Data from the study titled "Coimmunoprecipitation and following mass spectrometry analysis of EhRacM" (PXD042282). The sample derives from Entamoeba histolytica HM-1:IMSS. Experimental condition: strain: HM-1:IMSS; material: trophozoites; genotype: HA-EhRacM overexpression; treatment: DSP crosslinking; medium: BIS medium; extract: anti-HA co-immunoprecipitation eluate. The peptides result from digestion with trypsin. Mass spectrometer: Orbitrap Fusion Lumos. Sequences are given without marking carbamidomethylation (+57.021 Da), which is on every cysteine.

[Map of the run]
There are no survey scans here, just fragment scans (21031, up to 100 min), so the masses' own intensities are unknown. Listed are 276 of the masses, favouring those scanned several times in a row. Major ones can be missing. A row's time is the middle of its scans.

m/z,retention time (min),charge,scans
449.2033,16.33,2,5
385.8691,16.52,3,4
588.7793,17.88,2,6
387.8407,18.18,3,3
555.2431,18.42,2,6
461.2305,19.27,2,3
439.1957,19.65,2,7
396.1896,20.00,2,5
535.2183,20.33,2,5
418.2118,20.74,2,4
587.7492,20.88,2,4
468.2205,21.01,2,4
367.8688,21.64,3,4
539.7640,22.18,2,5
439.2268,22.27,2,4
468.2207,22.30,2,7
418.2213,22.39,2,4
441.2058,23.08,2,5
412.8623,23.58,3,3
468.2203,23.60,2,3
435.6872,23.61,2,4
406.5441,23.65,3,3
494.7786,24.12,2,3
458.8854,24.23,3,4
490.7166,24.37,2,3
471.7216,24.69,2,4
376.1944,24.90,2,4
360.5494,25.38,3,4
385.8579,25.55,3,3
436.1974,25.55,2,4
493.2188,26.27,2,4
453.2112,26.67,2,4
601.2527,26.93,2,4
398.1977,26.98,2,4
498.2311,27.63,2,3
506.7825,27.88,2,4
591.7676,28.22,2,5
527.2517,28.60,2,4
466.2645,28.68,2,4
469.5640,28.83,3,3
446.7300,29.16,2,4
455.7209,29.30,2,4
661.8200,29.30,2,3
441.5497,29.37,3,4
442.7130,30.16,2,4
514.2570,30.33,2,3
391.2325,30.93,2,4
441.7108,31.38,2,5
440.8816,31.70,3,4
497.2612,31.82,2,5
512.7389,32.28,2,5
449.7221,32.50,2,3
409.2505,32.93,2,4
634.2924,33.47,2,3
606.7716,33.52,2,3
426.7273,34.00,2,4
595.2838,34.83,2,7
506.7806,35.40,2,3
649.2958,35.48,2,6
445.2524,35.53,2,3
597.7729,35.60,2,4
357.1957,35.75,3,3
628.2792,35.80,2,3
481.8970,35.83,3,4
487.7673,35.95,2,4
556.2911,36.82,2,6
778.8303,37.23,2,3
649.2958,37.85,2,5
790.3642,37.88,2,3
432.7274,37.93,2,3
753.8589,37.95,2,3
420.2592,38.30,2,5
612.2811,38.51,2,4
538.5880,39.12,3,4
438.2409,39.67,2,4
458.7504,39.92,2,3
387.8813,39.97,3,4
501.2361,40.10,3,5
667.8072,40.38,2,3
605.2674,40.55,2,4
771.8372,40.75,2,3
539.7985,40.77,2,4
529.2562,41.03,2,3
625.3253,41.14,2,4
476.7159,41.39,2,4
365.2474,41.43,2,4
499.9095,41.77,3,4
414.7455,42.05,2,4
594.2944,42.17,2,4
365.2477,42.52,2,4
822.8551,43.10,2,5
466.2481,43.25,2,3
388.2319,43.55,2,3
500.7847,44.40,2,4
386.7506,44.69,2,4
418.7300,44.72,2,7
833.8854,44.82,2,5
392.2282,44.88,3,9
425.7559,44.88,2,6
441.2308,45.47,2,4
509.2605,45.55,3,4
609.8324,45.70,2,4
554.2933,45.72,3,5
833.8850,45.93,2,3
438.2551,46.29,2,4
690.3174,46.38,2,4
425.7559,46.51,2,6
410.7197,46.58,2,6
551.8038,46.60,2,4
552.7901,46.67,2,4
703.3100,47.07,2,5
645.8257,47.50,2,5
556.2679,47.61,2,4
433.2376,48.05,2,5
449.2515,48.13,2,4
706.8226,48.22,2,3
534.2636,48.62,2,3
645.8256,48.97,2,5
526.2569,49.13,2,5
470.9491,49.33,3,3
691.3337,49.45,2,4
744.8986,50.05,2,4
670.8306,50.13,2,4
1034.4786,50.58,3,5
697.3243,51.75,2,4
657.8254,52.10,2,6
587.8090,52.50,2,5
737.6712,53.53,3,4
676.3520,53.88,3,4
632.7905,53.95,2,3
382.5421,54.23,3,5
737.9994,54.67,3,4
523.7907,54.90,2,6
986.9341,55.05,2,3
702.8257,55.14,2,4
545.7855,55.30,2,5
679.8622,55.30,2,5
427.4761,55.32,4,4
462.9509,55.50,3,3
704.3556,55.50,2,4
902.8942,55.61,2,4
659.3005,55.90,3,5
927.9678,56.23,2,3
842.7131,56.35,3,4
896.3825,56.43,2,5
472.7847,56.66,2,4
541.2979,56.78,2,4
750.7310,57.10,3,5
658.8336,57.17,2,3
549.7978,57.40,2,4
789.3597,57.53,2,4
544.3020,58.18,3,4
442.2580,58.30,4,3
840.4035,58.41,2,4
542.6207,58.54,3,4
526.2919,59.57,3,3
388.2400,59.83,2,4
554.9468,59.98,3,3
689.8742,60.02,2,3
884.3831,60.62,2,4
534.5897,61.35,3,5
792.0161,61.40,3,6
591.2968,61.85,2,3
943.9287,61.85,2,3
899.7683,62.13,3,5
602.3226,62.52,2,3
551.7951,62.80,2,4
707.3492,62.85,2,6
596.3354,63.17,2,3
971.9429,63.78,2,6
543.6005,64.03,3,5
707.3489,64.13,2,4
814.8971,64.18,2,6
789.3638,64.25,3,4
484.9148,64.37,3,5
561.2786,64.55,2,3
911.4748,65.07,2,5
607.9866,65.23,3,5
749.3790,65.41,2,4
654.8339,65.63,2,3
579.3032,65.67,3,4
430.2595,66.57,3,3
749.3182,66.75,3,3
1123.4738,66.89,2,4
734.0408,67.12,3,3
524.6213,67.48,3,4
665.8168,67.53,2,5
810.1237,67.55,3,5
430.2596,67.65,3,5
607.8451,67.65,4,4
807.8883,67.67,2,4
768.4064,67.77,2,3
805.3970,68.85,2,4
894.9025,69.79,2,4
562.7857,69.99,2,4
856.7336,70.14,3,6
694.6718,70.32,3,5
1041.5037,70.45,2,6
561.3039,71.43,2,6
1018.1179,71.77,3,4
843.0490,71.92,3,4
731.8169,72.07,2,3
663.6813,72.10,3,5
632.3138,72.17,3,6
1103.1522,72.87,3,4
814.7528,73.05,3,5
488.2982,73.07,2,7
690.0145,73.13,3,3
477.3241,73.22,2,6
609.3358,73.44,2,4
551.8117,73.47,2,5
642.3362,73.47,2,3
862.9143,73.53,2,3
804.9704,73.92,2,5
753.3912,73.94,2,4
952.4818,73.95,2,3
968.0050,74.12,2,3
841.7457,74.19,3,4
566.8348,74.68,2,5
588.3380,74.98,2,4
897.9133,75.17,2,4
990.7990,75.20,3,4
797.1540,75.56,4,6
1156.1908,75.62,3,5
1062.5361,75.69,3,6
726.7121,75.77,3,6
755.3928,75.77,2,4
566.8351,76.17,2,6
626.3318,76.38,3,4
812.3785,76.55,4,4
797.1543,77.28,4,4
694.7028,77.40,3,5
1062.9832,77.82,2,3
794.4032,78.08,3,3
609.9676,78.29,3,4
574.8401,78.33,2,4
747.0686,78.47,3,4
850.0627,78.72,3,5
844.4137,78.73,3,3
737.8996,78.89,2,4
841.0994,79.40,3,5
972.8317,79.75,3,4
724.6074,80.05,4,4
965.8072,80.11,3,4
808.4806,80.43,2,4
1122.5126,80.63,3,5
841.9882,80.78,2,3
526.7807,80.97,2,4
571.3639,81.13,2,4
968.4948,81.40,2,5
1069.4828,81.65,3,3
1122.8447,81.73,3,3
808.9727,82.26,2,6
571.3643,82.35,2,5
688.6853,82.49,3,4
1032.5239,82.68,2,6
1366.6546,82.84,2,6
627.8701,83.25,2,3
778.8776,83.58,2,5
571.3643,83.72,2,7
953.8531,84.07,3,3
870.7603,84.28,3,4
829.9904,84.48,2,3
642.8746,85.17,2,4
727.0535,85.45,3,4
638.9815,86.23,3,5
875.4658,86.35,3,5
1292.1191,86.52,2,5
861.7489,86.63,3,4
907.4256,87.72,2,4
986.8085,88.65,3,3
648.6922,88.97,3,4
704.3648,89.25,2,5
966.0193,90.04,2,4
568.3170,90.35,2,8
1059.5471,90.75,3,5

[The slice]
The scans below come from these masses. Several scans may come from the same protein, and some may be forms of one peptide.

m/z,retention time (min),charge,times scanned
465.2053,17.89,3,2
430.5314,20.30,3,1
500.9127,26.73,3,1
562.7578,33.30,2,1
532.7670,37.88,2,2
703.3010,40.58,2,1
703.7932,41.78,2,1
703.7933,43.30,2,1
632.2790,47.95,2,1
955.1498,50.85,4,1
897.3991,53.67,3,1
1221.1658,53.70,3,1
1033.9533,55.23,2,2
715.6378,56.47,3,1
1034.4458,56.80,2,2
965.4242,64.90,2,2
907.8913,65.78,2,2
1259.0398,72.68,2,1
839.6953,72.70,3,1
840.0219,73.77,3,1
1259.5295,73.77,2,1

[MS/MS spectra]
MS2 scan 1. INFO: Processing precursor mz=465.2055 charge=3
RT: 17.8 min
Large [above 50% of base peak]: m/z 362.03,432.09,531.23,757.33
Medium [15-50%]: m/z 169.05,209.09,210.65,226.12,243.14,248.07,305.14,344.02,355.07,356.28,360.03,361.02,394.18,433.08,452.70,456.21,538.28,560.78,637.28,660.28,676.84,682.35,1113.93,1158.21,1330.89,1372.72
Marked peaks: 248.07 b2, 394.18 y3, 452.70 y7++, 531.23 y4, 637.28 b5, 660.28 y5, 757.33 y6
Assignment: SCNKFPEHCSK
Match probability: 0.99
Close rivals: n/a
Protein: EGF-like domain-containing protein (EHI_006980, A0A8U0WPN4)

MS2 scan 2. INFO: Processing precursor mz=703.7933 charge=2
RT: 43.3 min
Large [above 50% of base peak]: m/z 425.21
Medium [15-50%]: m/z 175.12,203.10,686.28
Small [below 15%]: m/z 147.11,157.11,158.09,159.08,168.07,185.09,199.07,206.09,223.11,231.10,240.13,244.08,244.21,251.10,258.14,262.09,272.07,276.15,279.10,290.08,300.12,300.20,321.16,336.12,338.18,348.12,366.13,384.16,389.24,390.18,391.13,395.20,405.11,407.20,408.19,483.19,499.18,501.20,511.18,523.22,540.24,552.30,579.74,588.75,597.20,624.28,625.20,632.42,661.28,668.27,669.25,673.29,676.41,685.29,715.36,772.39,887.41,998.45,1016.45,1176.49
Marked peaks: 147.11 y1, 203.10 a2, 231.10 b2, 258.14 y2-H2O, 276.15 y2, 336.12 internal N(deam)GY, 384.16 internal GYY, 389.24 y3, 391.13 b3, 405.11 internal CEN(deam), 499.18 internal N(deam)GYY, 552.30 y4, 579.74 y9-H2O++, 588.75 y9++, 715.36 y5, 772.39 y6, 887.41 y7, 998.45 y8-H2O, 1016.45 y8, 1176.49 y9
Assignment: TECEN(deam)GYYLEK
Match probability: 0.99
Close rivals: n/a
Protein: EGF-like domain-containing protein (EHI_006980, A0A8U0WPN4)

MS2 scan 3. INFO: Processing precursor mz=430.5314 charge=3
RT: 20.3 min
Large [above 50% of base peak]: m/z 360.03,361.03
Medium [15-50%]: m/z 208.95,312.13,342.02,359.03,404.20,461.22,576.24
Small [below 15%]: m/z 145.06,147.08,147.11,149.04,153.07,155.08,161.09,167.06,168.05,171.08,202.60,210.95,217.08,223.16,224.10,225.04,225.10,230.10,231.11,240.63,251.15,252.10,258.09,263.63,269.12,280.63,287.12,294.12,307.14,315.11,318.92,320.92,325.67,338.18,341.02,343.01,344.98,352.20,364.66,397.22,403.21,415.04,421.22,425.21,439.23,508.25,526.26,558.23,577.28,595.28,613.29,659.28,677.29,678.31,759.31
Marked peaks: 147.08 a2, 147.11 y1, 202.60 y3++, 231.11 y4++, 263.63 b5++, 294.12 b3-H2O, 307.14 y2, 312.13 b3, 315.11 internal GPC, 338.18 internal SHL, 352.20 internal HLT, 397.22 a4, 404.20 y3, 425.21 b4, 439.23 internal SHLT, 461.22 y4, 508.25 b5-H2O, 526.26 b5, 558.23 y5-H2O, 576.24 y5, 595.28 b6-H2O, 613.29 b6, 659.28 y6-H2O, 677.29 y6
Assignment: SSHLTSTDGPCK
Match probability: 0.99
Close rivals: n/a
Protein: EGF-like domain-containing protein (EHI_006980, A0A8U0WPN4)

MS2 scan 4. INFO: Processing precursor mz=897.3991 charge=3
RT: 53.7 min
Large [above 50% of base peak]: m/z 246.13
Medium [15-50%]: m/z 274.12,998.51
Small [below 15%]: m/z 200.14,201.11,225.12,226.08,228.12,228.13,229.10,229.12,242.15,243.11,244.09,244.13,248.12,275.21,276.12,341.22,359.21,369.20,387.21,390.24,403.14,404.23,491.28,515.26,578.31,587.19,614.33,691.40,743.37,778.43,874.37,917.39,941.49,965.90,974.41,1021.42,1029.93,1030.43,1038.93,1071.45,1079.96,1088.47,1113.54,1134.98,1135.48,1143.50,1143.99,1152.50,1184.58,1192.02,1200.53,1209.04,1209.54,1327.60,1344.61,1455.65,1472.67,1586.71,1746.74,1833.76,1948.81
Marked peaks: 200.14 internal QV-CO, 226.08 internal EN-H2O, 228.13 internal QV, 229.12 internal VE, 242.15 internal LQ, 243.11 internal NQ, 244.09 internal EN, 244.13 internal DK, 246.13 a2, 274.12 b2, 275.21 y2, 341.22 internal LQV, 359.21 a3, 369.20 b3-H2O, 387.21 b3, 390.24 y3, 403.14 internal CNQ, 491.28 y4, 515.26 b4, 578.31 y5, 614.33 b5, 691.40 y6, 743.37 b6, 778.43 y7, 917.39 y16++, 941.49 y8, 965.90 y17-NH3++, 974.41 y17++, 998.51 y9, 1029.93 y18-H2O++, 1030.43 y18-NH3++, 1038.93 y18++, 1079.96 y19-NH3++, 1088.47 y19++, 1113.54 y10, 1143.50 y20-H2O++, 1143.99 y20-NH3++, 1152.50 y20++, 1184.58 y11, 1209.04 y21++, 1209.54 y21++ 13C, 1344.61 y12, 1455.65 y13-NH3, 1472.67 y13, 1586.71 y14, 1746.74 y15, 1833.76 y16
Assignment: CILQVENSCNQCADGYSLSTDKK
Match probability: 0.99
Close rivals: n/a
Protein: EGF-like domain-containing protein (EHI_006980, A0A8U0WPN4)

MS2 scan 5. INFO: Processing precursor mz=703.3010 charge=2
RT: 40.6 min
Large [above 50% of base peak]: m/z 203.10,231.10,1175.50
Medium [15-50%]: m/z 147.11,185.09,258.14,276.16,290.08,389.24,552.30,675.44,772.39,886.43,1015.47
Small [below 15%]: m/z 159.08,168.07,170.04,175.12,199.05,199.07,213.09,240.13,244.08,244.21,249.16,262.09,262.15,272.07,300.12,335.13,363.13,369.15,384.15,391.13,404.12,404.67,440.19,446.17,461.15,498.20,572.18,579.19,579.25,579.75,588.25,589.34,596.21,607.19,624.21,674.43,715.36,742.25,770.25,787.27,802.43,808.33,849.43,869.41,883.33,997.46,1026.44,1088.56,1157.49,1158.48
Relative to scan 2, the neutral mass is about 0.98 Da lighter. Recurring here: scan 2's b2, b3, y1, y2, y3, y4, y5 and y6. Shifted by that mass, divided by the ion's charge: that scan's y7 to 886.43, y8 to 1015.47, y9 to 1175.50, y9++ to 588.25.
Marked peaks: 147.11 y1, 203.10 a2, 213.09 b2-H2O, 231.10 b2, 258.14 y2-H2O, 262.09 internal EC-CO, 272.07 internal EC-H2O, 276.16 y2, 290.08 internal EC, 335.13 internal NGY, 363.13 a3, 384.15 internal GYY, 389.24 y3, 391.13 b3, 404.12 internal CEN, 461.15 internal CENG, 498.20 internal NGYY, 552.30 y4, 579.25 y9-H2O++, 579.75 y9-NH3++, 588.25 y9++, 715.36 y5, 772.39 y6, 869.41 y7-NH3, 886.43 y7, 997.46 y8-H2O, 1015.47 y8, 1157.49 y9-H2O, 1158.48 y9-NH3, 1175.50 y9
Assignment: TECENGYYLEK
Match probability: 0.99
Close rivals: n/a
Protein: EGF-like domain-containing protein (EHI_006980, A0A8U0WPN4)

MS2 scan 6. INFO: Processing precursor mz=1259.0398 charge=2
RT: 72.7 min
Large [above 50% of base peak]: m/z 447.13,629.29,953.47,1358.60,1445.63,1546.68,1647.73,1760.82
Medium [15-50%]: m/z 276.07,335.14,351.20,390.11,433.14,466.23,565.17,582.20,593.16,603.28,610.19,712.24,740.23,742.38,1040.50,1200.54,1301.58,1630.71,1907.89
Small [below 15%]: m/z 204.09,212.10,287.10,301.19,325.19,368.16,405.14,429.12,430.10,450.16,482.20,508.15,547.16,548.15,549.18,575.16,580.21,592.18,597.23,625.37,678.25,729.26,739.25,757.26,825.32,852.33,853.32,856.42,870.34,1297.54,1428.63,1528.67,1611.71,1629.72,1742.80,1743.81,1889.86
Marked peaks: 212.10 internal PN, 276.07 b2, 287.10 internal DNG, 325.19 internal PNL, 335.14 internal NGY, 351.20 y3, 368.16 internal GYF, 390.11 b3, 429.12 b4-H2O, 430.10 b4-NH3, 447.13 b4, 450.16 internal DNGY, 466.23 y4, 482.20 internal NGYF, 582.20 a5, 592.18 b5-H2O, 593.16 b5-NH3, 603.28 internal PNLYD, 610.19 b5, 629.29 y5, 729.26 a6, 739.25 b6-H2O, 740.23 b6-NH3, 742.38 y6, 757.26 b6, 852.33 b7-H2O, 853.32 b7-NH3, 856.42 y7, 870.34 b7, 953.47 y8, 1040.50 y9, 1200.54 y10, 1301.58 y11, 1358.60 y12, 1445.63 y13, 1528.67 y14-H2O, 1546.68 y14, 1629.72 y15-H2O, 1630.71 y15-NH3, 1647.73 y15, 1742.80 y16-H2O, 1743.81 y16-H2O 13C, 1760.82 y16, 1889.86 y17-H2O, 1907.89 y17
Assignment: CDNGYFLTTSGTCSPNLYDGFK
Match probability: 0.99
Close rivals: n/a
Protein: EGF-like domain-containing protein (EHI_006980, A0A8U0WPN4)

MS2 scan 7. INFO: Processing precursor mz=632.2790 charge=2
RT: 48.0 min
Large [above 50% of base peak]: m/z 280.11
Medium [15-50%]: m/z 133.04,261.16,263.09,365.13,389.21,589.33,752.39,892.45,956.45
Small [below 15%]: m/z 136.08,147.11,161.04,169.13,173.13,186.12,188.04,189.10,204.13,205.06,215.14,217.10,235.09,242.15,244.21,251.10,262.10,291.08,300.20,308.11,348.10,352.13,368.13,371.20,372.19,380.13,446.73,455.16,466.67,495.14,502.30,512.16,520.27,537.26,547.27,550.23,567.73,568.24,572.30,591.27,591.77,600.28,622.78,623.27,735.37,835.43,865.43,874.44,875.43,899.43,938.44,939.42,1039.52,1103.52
Marked peaks: 133.04 a1, 136.08 imm. Y, 147.11 y1, 186.12 y2-H2O, 204.13 y2, 205.06 internal GM(ox), 242.15 internal LQ, 251.10 internal YS, 261.16 y3, 280.11 a2, 308.11 b2, 352.13 internal FGM(ox), 365.13 b3, 368.13 internal GM(ox)Y, 371.20 y4-H2O, 372.19 y4-NH3, 389.21 y4, 455.16 internal GM(ox)YS, 502.30 y5, 512.16 b4, 572.30 y6-NH3, 589.33 y6, 600.28 parent-CH4SO++, 623.27 parent-H2O++, 735.37 y7-NH3, 752.39 y7, 835.43 y8-CH4SO, 892.45 y9-CH4SO, 899.43 y8, 938.44 y9-H2O, 939.42 y9-NH3, 956.45 y9, 1039.52 y10-CH4SO, 1103.52 y10
Assignment: CFGM(ox)YSLQGGK
Match probability: 0.99
Close rivals: n/a
Protein: EGF-like domain-containing protein (EHI_006980, A0A8U0WPN4)

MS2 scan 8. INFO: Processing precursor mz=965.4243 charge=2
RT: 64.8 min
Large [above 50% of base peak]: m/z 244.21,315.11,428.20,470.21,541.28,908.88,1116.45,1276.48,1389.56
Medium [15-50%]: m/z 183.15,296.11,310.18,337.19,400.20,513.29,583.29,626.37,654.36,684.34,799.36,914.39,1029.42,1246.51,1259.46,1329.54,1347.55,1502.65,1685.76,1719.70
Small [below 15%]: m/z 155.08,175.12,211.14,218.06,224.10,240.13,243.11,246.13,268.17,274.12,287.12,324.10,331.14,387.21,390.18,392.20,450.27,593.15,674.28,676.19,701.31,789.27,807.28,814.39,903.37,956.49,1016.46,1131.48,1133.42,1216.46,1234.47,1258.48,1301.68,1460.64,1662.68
Marked peaks: 155.08 internal PG, 183.15 a2, 211.14 b2, 218.06 internal GC, 246.13 internal CL-CO, 268.17 b3, 274.12 internal CL, 296.11 internal CY-CO, 310.18 y2, 315.11 internal PGC, 324.10 internal CY, 331.14 internal GCL, 387.21 internal CLL, 400.20 a4, 428.20 b4, 470.21 y3, 513.29 a5, 541.28 b5, 583.29 y4, 626.37 a6, 654.36 b6, 684.34 y5, 701.31 internal PGCLLC, 799.36 y6, 814.39 b7, 908.88 y15++, 914.39 y7, 1016.46 b9, 1029.42 y8, 1116.45 y9, 1131.48 b10, 1246.51 b11, 1258.48 y10-H2O, 1259.46 y10-NH3, 1276.48 y10, 1329.54 b12-H2O, 1347.55 b12, 1389.56 y11, 1460.64 b13, 1502.65 y12, 1662.68 y13, 1719.70 y14
Assignment: LPGCLLCSDDDTICYK
Match probability: 0.99
Close rivals: n/a
Protein: EGF-like domain-containing protein (EHI_006980, A0A8U0WPN4)

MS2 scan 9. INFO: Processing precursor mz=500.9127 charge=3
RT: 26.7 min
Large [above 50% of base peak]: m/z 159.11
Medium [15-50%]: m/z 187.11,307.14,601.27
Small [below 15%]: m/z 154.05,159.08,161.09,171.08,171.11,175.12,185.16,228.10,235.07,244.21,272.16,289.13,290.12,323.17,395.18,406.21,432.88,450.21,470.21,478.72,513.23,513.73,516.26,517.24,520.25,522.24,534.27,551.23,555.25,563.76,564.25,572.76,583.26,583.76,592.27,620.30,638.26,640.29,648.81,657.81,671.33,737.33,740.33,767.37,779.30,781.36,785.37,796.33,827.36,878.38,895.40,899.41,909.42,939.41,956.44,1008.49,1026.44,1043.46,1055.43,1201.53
Marked peaks: 159.08 internal GT, 159.11 a2, 171.11 internal LG, 187.11 b2, 272.16 internal LGT, 289.13 y2-H2O, 290.12 y2-NH3, 307.14 y2, 406.21 y3, 450.21 y7++, 470.21 y8-NH3++, 478.72 y8++, 513.23 y9-H2O++, 513.73 y9-NH3++, 516.26 y4-H2O, 517.24 y4-NH3, 522.24 y9++, 534.27 y4, 563.76 y10-H2O++, 564.25 y10-NH3++, 572.76 y10++, 592.27 y11-H2O++, 601.27 y11++, 648.81 y12-H2O++, 657.81 y12++, 671.33 y5, 785.37 y6, 899.41 y7, 939.41 y8-NH3, 956.44 y8, 1026.44 y9-NH3, 1043.46 y9, 1201.53 y11
Assignment: SVLGTSGNNHQVCK
Match probability: 0.99
Close rivals: n/a
Protein: EGF-like domain-containing protein (EHI_006980, A0A8U0WPN4)

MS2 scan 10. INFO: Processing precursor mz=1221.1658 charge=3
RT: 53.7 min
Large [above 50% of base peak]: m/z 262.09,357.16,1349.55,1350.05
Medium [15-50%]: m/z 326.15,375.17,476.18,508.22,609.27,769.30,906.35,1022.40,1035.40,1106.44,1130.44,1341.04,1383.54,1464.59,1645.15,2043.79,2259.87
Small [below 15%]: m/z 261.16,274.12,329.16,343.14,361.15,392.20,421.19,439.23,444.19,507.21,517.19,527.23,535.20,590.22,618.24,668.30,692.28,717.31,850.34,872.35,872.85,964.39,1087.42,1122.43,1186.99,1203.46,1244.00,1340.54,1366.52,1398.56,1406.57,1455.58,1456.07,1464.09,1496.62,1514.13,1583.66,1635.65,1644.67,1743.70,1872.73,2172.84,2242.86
Marked peaks: 261.16 y2, 262.09 b2, 274.12 internal IC, 326.15 internal NPN, 343.14 internal CTV-H2O, 357.16 b3-H2O, 361.15 internal CTV, 375.17 b3, 421.19 y3, 439.23 internal PNNL, 476.18 internal CTVD, 507.21 a4, 508.22 y4, 517.19 b4-H2O, 535.20 b4, 609.27 y5, 618.24 b5-H2O, 692.28 y11++, 717.31 b6-H2O, 769.30 y6, 850.34 b7, 872.35 y14++, 872.85 y14++ 13C, 906.35 y7, 964.39 b8, 1022.40 y17++, 1035.40 y8, 1106.44 y9, 1130.44 y19++, 1186.99 y20++, 1203.46 y10-NH3, 1244.00 y21++, 1340.54 y23-H2O++, 1341.04 y23-NH3++, 1349.55 y23++, 1350.05 y23++ 13C, 1366.52 y11-NH3, 1383.54 y11, 1406.57 y24++, 1455.58 y25-NH3++, 1456.07 y25-NH3++ 13C, 1464.09 y25++, 1464.59 y25++ 13C, 1496.62 y12, 1583.66 y13, 1635.65 y28-NH3++, 1743.70 y14, 1872.73 y15, 2043.79 y17, 2172.84 y18, 2242.86 y19-NH3, 2259.87 y19
Assignment: CTICTVDNPNNLSEGNECSIYNAEHCTSCNK
Match probability: 0.99
Close rivals: n/a
Protein: EGF-like domain-containing protein (EHI_006980, A0A8U0WPN4)

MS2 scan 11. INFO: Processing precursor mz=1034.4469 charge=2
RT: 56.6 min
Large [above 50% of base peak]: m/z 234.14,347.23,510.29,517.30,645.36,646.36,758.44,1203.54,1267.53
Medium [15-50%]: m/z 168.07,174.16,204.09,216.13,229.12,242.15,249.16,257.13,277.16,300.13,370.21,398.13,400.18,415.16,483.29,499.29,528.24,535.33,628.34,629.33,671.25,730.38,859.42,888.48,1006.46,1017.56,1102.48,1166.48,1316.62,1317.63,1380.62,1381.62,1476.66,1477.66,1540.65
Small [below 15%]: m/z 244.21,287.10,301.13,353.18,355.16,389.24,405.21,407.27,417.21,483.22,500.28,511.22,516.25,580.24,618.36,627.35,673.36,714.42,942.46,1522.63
Marked peaks: 216.13 y2-H2O, 229.12 b2, 234.14 y2, 287.10 internal N(deam)GN, 300.13 internal GNQ, 347.23 y3, 400.18 b4, 415.16 internal N(deam)GNQ, 510.29 y4, 511.22 b5-NH3, 528.24 b5, 671.25 b6-NH3, 673.36 y5, 730.38 y6, 859.42 y7, 942.46 y8-CH4SO, 1006.46 y8, 1102.48 y9-CH4SO, 1166.48 y9, 1203.54 y10-CH4SO, 1267.53 y10, 1316.62 y11-CH4SO, 1317.63 y11-CH4SO 13C, 1380.62 y11, 1381.62 y11 13C, 1476.66 y12-CH4SO, 1477.66 y12-CH4SO 13C, 1522.63 y12-H2O, 1540.65 y12
Assignment: IN(deam)GNQCLTCM(ox)EGYYLSK
Match probability: 0.98
Close rivals: n/a
Protein: EGF-like domain-containing protein (EHI_006980, A0A8U0WPN4)

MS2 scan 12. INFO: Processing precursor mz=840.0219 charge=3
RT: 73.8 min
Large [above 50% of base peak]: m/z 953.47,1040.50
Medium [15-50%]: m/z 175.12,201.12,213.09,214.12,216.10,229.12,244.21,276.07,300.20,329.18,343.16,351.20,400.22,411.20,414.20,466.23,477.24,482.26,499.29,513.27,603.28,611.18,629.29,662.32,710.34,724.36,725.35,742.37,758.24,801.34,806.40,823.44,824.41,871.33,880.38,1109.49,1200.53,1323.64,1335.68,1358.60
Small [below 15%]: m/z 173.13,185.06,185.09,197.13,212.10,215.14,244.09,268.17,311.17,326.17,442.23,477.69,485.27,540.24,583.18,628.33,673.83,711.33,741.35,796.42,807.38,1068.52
Relative to scan 6, the neutral mass is about 0.98 Da heavier. Recurring here: that scan's y3, y4, y5, y6, y8, y9, y10 and y12. Shifted by that mass: that scan's b5 to 611.18, b6 to 758.24, b7 to 871.33.
Marked peaks: 276.07 b2, 351.20 y3, 466.23 y4, 477.24 y8++, 583.18 a5, 603.28 internal PNLYD, 611.18 b5, 629.29 y5, 724.36 y6-H2O, 725.35 y6-NH3, 742.37 y6, 758.24 b6, 871.33 b7, 953.47 y8, 1040.50 y9, 1200.53 y10, 1358.60 y12
Assignment: CDN(deam)GYFLTTSGTCSPNLYDGFK
Match probability: 0.95
Close rivals: n/a
Protein: EGF-like domain-containing protein (EHI_006980, A0A8U0WPN4)

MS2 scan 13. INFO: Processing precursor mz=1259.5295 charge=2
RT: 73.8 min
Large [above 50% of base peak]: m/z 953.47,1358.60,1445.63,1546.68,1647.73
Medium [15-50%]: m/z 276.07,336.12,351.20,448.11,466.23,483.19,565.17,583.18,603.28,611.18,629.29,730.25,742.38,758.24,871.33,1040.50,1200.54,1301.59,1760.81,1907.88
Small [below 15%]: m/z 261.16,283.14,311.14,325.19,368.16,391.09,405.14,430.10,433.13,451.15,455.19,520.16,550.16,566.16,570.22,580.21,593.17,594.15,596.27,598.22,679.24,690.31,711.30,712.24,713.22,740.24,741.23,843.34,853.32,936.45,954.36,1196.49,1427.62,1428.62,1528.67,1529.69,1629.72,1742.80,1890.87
Same neutral mass as scan 12, in a different charge state and at about the same time. Recurring here: that scan's y3, y4, y5, y6, y8, y9, y10 and y12.
Marked peaks: 261.16 internal FL, 276.07 b2, 283.14 internal YF-CO, 311.14 internal YF, 325.19 internal PNL, 336.12 internal N(deam)GY, 351.20 y3, 368.16 internal GYF, 391.09 b3, 430.10 b4-H2O, 448.11 b4, 451.15 internal DN(deam)GY, 466.23 y4, 483.19 internal N(deam)GYF, 583.18 a5, 593.17 b5-H2O, 594.15 b5-NH3, 603.28 internal PNLYD, 611.18 b5, 629.29 y5, 730.25 a6, 740.24 b6-H2O, 742.38 y6, 758.24 b6, 843.34 a7, 853.32 b7-H2O, 871.33 b7, 936.45 y8-NH3, 953.47 y8, 954.36 b8-H2O, 1040.50 y9, 1200.54 y10, 1301.59 y11, 1358.60 y12, 1427.62 y13-H2O, 1428.62 y13-H2O 13C, 1445.63 y13, 1528.67 y14-H2O, 1546.68 y14, 1629.72 y15-H2O, 1647.73 y15, 1742.80 y16-H2O, 1760.81 y16, 1890.87 y17-NH3, 1907.88 y17
Assignment: CDN(deam)GYFLTTSGTCSPNLYDGFK
Match probability: 0.99
Close rivals: n/a
Protein: EGF-like domain-containing protein (EHI_006980, A0A8U0WPN4)

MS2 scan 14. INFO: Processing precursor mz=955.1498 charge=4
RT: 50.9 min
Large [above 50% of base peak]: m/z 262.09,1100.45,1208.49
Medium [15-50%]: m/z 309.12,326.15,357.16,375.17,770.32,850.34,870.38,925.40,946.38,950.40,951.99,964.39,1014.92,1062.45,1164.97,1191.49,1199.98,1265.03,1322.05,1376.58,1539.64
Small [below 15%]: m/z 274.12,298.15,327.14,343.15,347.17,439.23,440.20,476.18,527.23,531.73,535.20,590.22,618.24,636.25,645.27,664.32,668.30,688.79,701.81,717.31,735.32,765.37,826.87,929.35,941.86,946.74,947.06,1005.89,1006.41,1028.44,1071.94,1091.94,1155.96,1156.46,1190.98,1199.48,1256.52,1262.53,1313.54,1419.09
Relative to scan 10, the neutral mass is about 156.09 Da heavier. Recurring here: scan 10's b2, b3, b4, b7 and b8. Shifted by that mass: that scan's y4 to 664.32 (y5 here), y5 to 765.37 (y6 here), y6 to 925.40 (y7 here), y7 to 1062.45 (y8 here), y8 to 1191.49 (y9 here).
Marked peaks: 262.09 b2, 326.15 internal NPN, 347.17 a3, 357.16 b3-H2O, 375.17 b3, 439.23 internal PNNL, 476.18 internal CTVD, 531.73 y8++, 535.20 b4, 618.24 b5-H2O, 636.25 b5, 664.32 y5, 688.79 y11++, 717.31 b6-H2O, 735.32 b6, 765.37 y6, 770.32 y12++, 826.87 y13++, 850.34 b7, 870.38 y14++, 925.40 y7, 946.38 b8-H2O, 950.40 y15++, 964.39 b8, 1006.41 y16-NH3++, 1014.92 y16++, 1062.45 y8, 1071.94 y17++, 1091.94 y18-NH3++, 1100.45 y18++, 1155.96 y19-H2O++, 1156.46 y19-NH3++, 1164.97 y19++, 1191.49 y9, 1199.48 y20-H2O++, 1199.98 y20-NH3++, 1208.49 y20++, 1256.52 y21-NH3++, 1262.53 y10, 1265.03 y21++, 1313.54 y22-NH3++, 1322.05 y22++, 1376.58 y11, 1419.09 y24-NH3++, 1539.64 y12
Assignment: CTICTVDNPNNLSEGNECSIYNAEHCTSCNKR
Match probability: 0.99
Close rivals: n/a
Protein: EGF-like domain-containing protein (EHI_006980, A0A8U0WPN4)

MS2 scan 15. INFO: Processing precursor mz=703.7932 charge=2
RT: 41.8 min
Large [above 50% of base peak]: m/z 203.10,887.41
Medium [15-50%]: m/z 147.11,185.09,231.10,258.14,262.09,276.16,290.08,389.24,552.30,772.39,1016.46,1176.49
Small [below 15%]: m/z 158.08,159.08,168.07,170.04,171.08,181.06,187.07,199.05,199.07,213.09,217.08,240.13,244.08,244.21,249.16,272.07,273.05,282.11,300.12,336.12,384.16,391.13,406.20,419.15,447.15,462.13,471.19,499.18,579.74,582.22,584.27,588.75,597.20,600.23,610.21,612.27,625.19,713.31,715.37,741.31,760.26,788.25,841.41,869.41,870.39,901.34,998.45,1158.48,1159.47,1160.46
The same precursor as scan 2, but 2 min earlier. Recurring here: scan 2's y3, y4, y5, y6, y7, y8, y9 and y9++.
Marked peaks: 147.11 y1, 203.10 a2, 213.09 b2-H2O, 231.10 b2, 258.14 y2-H2O, 262.09 internal EC-CO, 272.07 internal EC-H2O, 276.16 y2, 290.08 internal EC, 336.12 internal N(deam)GY, 384.16 internal GYY, 389.24 y3, 391.13 b3, 406.20 internal YLE, 462.13 internal CEN(deam)G, 499.18 internal N(deam)GYY, 552.30 y4, 579.74 y9-H2O++, 588.75 y9++, 715.37 y5, 772.39 y6, 869.41 y7-H2O, 870.39 y7-NH3, 887.41 y7, 998.45 y8-H2O, 1016.46 y8, 1158.48 y9-H2O, 1176.49 y9
Assignment: TECEN(deam)GYYLEK
Match probability: 0.99
Close rivals: n/a
Protein: EGF-like domain-containing protein (EHI_006980, A0A8U0WPN4)

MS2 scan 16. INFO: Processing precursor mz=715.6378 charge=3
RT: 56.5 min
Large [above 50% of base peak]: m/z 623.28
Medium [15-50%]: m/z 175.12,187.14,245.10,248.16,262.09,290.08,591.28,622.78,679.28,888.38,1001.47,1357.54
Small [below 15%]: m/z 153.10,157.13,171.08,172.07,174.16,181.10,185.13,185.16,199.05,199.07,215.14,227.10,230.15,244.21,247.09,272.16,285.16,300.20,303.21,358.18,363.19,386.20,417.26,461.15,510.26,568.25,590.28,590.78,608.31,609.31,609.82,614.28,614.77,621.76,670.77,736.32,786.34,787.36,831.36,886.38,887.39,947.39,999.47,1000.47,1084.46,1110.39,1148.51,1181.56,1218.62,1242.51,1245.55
Marked peaks: 230.15 y2-H2O, 248.16 y2, 262.09 a2, 272.16 internal GLT, 285.16 internal NGL, 290.08 b2, 363.19 y3, 386.20 internal NGLT, 461.15 b4, 510.26 y4, 621.76 y10++, 670.77 b12-H2O++, 679.28 y11++, 786.34 y13++, 787.36 y6, 947.39 y7, 1084.46 y8, 1242.51 y10, 1357.54 y11
Assignment: CENGLTLN(deam)GTHCYNFDTK
Match probability: 0.99
Close rivals: n/a
Protein: EGF-like domain-containing protein (EHI_006980, A0A8U0WPN4)

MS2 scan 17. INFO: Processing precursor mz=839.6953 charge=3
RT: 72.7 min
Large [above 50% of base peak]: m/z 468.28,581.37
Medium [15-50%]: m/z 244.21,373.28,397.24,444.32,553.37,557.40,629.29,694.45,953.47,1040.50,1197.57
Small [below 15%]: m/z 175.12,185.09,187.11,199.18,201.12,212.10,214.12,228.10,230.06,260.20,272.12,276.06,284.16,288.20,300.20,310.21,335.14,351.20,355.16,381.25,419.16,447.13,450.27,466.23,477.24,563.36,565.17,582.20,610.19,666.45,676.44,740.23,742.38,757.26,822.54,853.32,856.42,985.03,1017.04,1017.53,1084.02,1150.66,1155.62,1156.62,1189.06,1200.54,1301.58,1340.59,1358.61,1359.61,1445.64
The same neutral mass as scan 6, at another charge and at about the same time. Shared peaks include that scan's y6, y7, y8, y9, y10, y11, y12 and y13.
Marked peaks: 276.06 b2, 335.14 internal NGY, 351.20 y3, 447.13 b4, 466.23 y4, 477.24 y8++, 582.20 a5, 610.19 b5, 629.29 y5, 740.23 b6-NH3, 742.38 y6, 757.26 b6, 853.32 b7-NH3, 856.42 y7, 953.47 y8, 1040.50 y9, 1200.54 y10, 1301.58 y11, 1340.59 y12-H2O, 1358.61 y12, 1359.61 y12 13C, 1445.64 y13
Assignment: CDNGYFLTTSGTCSPNLYDGFK
Match probability: 0.99
Close rivals: n/a
Protein: EGF-like domain-containing protein (EHI_006980, A0A8U0WPN4)

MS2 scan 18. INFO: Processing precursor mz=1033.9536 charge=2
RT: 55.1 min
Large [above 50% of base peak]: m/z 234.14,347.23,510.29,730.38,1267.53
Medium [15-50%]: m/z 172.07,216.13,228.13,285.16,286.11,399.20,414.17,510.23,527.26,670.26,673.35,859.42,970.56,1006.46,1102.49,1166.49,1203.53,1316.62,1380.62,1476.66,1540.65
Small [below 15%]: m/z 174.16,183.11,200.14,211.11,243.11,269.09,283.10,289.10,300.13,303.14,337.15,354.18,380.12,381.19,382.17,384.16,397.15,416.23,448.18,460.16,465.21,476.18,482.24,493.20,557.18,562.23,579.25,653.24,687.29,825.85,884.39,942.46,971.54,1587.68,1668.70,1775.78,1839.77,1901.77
Against scan 11, the neutral mass is about 0.99 Da lighter. Shared peaks include scan 11's y5, y6, y7, y8, y9, y10, y11 and y12. Moved by the same mass: scan 11's b2 to 228.13, b4 to 399.20, b5 to 527.26.
Marked peaks: 172.07 internal NG, 200.14 a2, 211.11 b2-NH3, 216.13 y2-H2O, 228.13 b2, 234.14 y2, 243.11 internal NQ, 285.16 b3, 286.11 internal NGN, 289.10 internal QC, 300.13 internal GNQ, 347.23 y3, 381.19 b4-H2O, 382.17 b4-NH3, 384.16 internal GYY, 399.20 b4, 414.17 internal NGNQ, 460.16 internal GNQC, 510.23 b5-NH3, 510.29 y4, 527.26 b5, 670.26 b6-NH3, 673.35 y5, 687.29 b6, 730.38 y6, 825.85 y13-H2O++, 859.42 y7, 884.39 b8-NH3, 942.46 y8-CH4SO, 1006.46 y8, 1102.49 y9-CH4SO, 1166.49 y9, 1203.53 y10-CH4SO, 1267.53 y10, 1316.62 y11-CH4SO, 1380.62 y11, 1476.66 y12-CH4SO, 1540.65 y12, 1668.70 y13, 1775.78 y15-CH4SO, 1839.77 y15
Assignment: INGNQCLTCM(ox)EGYYLSK
Match probability: 0.99
Close rivals: n/a
Protein: EGF-like domain-containing protein (EHI_006980, A0A8U0WPN4)

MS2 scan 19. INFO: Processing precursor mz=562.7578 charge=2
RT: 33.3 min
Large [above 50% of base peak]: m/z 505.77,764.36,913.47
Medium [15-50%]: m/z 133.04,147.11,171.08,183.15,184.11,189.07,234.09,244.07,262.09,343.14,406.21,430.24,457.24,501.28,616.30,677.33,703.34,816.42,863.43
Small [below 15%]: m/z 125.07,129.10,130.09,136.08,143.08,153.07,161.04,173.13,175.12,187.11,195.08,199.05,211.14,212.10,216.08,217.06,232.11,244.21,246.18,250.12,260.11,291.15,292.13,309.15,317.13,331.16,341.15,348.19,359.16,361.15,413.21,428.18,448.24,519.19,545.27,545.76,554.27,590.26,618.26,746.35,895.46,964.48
Marked peaks: 129.10 y1-H2O, 130.09 y1-NH3, 133.04 a1, 147.11 y1, 234.09 a2, 244.07 b2-H2O, 246.18 y2, 262.09 b2, 317.13 internal GVC, 343.14 b3-H2O, 359.16 internal VSDG, 361.15 b3, 406.21 y3, 677.33 y6, 746.35 y7-H2O, 764.36 y7, 863.43 y8, 964.48 y9
Assignment: CTVSDGVCVK
Match probability: 0.99
Close rivals: n/a
Protein: EGF-like domain-containing protein (EHI_006980, A0A8U0WPN4)
Further peaks fit a co-eluting peptide: NPPLSDAPGTR/2 at m/z 562.79, with 175.12 y1, 212.10 b2, 309.15 b3, 430.24 y4, 501.28 y5, 616.30 y6, 703.34 y7, 816.42 y8, 913.47 y9

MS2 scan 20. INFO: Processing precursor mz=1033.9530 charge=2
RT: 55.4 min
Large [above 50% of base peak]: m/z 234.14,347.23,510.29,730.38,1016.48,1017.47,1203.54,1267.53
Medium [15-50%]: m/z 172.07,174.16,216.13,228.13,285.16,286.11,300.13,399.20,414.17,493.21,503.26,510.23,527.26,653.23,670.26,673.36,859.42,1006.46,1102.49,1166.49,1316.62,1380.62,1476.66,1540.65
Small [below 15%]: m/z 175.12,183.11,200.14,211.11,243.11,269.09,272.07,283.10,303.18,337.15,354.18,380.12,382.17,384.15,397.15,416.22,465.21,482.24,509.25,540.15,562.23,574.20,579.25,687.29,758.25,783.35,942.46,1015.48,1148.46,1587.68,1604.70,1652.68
Same precursor as scan 18 and at about the same time. Recurring here: scan 18's y5, y6, y7, y8, y9, y10, y11 and y12.
Marked peaks: 172.07 internal NG, 200.14 a2, 211.11 b2-NH3, 216.13 y2-H2O, 228.13 b2, 234.14 y2, 243.11 internal NQ, 285.16 b3, 286.11 internal NGN, 300.13 internal GNQ, 347.23 y3, 382.17 b4-NH3, 384.15 internal GYY, 399.20 b4, 414.17 internal NGNQ, 509.25 b5-H2O, 510.23 b5-NH3, 510.29 y4, 527.26 b5, 670.26 b6-NH3, 673.36 y5, 687.29 b6, 730.38 y6, 783.35 b7-NH3, 859.42 y7, 942.46 y8-CH4SO, 1006.46 y8, 1102.49 y9-CH4SO, 1166.49 y9, 1203.54 y10-CH4SO, 1267.53 y10, 1316.62 y11-CH4SO, 1380.62 y11, 1476.66 y12-CH4SO, 1540.65 y12, 1604.70 y13-CH4SO
Assignment: INGNQCLTCM(ox)EGYYLSK
Match probability: 0.99
Close rivals: n/a
Protein: EGF-like domain-containing protein (EHI_006980, A0A8U0WPN4)

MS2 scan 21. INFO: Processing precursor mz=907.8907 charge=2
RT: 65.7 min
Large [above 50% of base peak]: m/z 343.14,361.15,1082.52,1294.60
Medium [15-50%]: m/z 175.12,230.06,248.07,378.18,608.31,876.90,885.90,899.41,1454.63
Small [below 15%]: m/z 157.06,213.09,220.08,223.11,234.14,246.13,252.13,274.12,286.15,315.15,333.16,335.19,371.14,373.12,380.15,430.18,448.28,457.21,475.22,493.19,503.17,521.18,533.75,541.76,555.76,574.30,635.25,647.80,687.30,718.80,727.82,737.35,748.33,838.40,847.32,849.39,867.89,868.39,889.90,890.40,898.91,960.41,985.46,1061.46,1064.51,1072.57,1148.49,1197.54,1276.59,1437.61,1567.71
Marked peaks: 213.09 internal PD, 220.08 a2, 230.06 b2-H2O, 234.14 y2, 246.13 internal LC-CO, 248.07 b2, 274.12 internal LC, 333.16 a3, 335.19 y3, 343.14 b3-H2O, 361.15 b3, 373.12 internal CPD, 448.28 y4, 457.21 internal PDPF, 475.22 internal PFTE, 493.19 a4, 503.17 b4-H2O, 521.18 b4, 541.76 y9++, 608.31 y5, 635.25 internal PFTEC, 647.80 y11++, 687.30 internal PDPFTE, 727.82 y12++, 737.35 y6, 748.33 internal PFTECL, 838.40 y7, 985.46 y8, 1064.51 y9-H2O, 1082.52 y9, 1197.54 y10, 1276.59 y11-H2O, 1294.60 y11, 1437.61 y12-NH3, 1454.63 y12, 1567.71 y13
Assignment: CSLCPDPFTECLTSK
Match probability: 0.99
Close rivals: n/a
Protein: EGF-like domain-containing protein (EHI_006980, A0A8U0WPN4)

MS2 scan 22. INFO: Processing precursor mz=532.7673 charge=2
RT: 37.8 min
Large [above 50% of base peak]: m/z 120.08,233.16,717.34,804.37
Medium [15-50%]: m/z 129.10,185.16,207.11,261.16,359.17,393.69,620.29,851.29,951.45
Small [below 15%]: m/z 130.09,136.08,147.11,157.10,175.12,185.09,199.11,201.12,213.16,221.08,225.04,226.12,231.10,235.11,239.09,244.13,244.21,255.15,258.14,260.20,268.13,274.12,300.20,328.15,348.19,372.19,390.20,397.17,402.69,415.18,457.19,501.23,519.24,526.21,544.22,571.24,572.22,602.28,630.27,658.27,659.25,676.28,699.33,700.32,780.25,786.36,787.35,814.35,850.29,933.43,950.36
Marked peaks: 120.08 imm. F, 129.10 y1-H2O, 130.09 y1-NH3, 147.11 y1, 157.10 internal SP-CO, 185.09 internal SP, 199.11 internal PT, 207.11 internal FS-CO, 231.10 internal TE, 233.16 a2, 235.11 internal FS, 244.13 y2-NH3, 261.16 b2, 328.15 internal PTE, 348.19 b3, 359.17 y6++, 372.19 y3-H2O, 390.20 y3, 393.69 y7-H2O++, 402.69 y7++, 415.18 internal SPTE, 457.19 internal PTEE, 501.23 y4-H2O, 519.24 y4, 571.24 internal PTEEN, 602.28 y5-H2O, 620.29 y5, 699.33 y6-H2O, 700.32 y6-NH3, 717.34 y6, 786.36 b7-H2O, 787.35 y7-NH3, 804.37 b7, 933.43 y8-H2O, 951.45 y8
Assignment: LFSPTEENK
Match probability: 0.99
Close rivals: n/a
Protein: EGF-like domain-containing protein (EHI_006980, A0A8U0WPN4)

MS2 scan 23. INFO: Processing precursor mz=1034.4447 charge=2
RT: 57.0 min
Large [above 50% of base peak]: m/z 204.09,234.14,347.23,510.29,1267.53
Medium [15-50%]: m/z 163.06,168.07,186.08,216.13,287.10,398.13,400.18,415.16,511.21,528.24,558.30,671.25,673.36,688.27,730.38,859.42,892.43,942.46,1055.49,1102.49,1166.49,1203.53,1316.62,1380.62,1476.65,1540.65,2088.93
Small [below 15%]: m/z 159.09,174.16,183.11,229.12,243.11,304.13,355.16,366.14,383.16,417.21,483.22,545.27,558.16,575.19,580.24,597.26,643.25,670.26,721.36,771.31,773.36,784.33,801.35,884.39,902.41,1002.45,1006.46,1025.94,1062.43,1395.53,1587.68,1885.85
Same precursor as scan 11 and at about the same time. Recurring here: that scan's y5, y6, y7, y8, y9, y10, y11 and y12.
Marked peaks: 216.13 y2-H2O, 229.12 b2, 234.14 y2, 243.11 internal NQ, 287.10 internal N(deam)GN, 347.23 y3, 383.16 b4-NH3, 400.18 b4, 415.16 internal N(deam)GNQ, 510.29 y4, 511.21 b5-NH3, 528.24 b5, 670.26 b6-H2O, 671.25 b6-NH3, 673.36 y5, 688.27 b6, 730.38 y6, 773.36 a7, 784.33 b7-NH3, 801.35 b7, 859.42 y7, 884.39 b8-H2O, 902.41 b8, 942.46 y8-CH4SO, 1002.45 parent-CH4SO++, 1006.46 y8, 1025.94 parent-NH3++, 1062.43 b9, 1102.49 y9-CH4SO, 1166.49 y9, 1203.53 y10-CH4SO, 1267.53 y10, 1316.62 y11-CH4SO, 1380.62 y11, 1395.53 b12, 1476.65 y12-CH4SO, 1540.65 y12
Assignment: IN(deam)GNQCLTCM(ox)EGYYLSK
Match probability: 0.98
Close rivals: n/a
Protein: EGF-like domain-containing protein (EHI_006980, A0A8U0WPN4)

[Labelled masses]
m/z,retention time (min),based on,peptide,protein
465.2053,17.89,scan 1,SCNKFPEHCSK,EGF-like domain-containing protein (A0A8U0WPN4)
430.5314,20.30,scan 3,SSHLTSTDGPCK,EGF-like domain-containing protein (A0A8U0WPN4)
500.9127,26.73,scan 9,SVLGTSGNNHQVCK,EGF-like domain-containing protein (A0A8U0WPN4)
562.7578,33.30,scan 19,CTVSDGVCVK,EGF-like domain-containing protein (A0A8U0WPN4)
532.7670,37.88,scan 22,LFSPTEENK,EGF-like domain-containing protein (A0A8U0WPN4)
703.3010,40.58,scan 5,TECENGYYLEK,EGF-like domain-containing protein (A0A8U0WPN4)
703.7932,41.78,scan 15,TECEN(deam)GYYLEK,EGF-like domain-containing protein (A0A8U0WPN4)
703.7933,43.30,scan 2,TECEN(deam)GYYLEK,EGF-like domain-containing protein (A0A8U0WPN4)
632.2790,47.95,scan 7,CFGM(ox)YSLQGGK,EGF-like domain-containing protein (A0A8U0WPN4)
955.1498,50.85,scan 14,CTICTVDNPNNLSEGNECSIYNAEHCTSCNKR,EGF-like domain-containing protein (A0A8U0WPN4)
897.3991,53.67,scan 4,CILQVENSCNQCADGYSLSTDKK,EGF-like domain-containing protein (A0A8U0WPN4)
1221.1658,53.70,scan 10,CTICTVDNPNNLSEGNECSIYNAEHCTSCNK,EGF-like domain-containing protein (A0A8U0WPN4)
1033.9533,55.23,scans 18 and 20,INGNQCLTCM(ox)EGYYLSK,EGF-like domain-containing protein (A0A8U0WPN4)
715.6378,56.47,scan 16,CENGLTLN(deam)GTHCYNFDTK,EGF-like domain-containing protein (A0A8U0WPN4)
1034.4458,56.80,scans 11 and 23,IN(deam)GNQCLTCM(ox)EGYYLSK,EGF-like domain-containing protein (A0A8U0WPN4)
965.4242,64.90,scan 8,LPGCLLCSDDDTICYK,EGF-like domain-containing protein (A0A8U0WPN4)
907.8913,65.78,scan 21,CSLCPDPFTECLTSK,EGF-like domain-containing protein (A0A8U0WPN4)
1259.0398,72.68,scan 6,CDNGYFLTTSGTCSPNLYDGFK,EGF-like domain-containing protein (A0A8U0WPN4)
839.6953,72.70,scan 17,CDNGYFLTTSGTCSPNLYDGFK,EGF-like domain-containing protein (A0A8U0WPN4)
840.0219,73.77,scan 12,CDN(deam)GYFLTTSGTCSPNLYDGFK,EGF-like domain-containing protein (A0A8U0WPN4)
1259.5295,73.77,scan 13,CDN(deam)GYFLTTSGTCSPNLYDGFK,EGF-like domain-containing protein (A0A8U0WPN4)

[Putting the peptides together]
- Scans 1, 2, 3, 4, 5, 6, 7, 8, 9, 10, 11, 12, 13, 14, 15, 16, 17, 18, 19, 20, 21, 22 and 23: 15 peptides of EGF-like domain-containing protein (EHI_006980, A0A8U0WPN4). These scans cover residues 168-178, 189-239, 244-285, 290-298, 302-323, 328-338, 345-359 and 370-429 of its 1101 residues.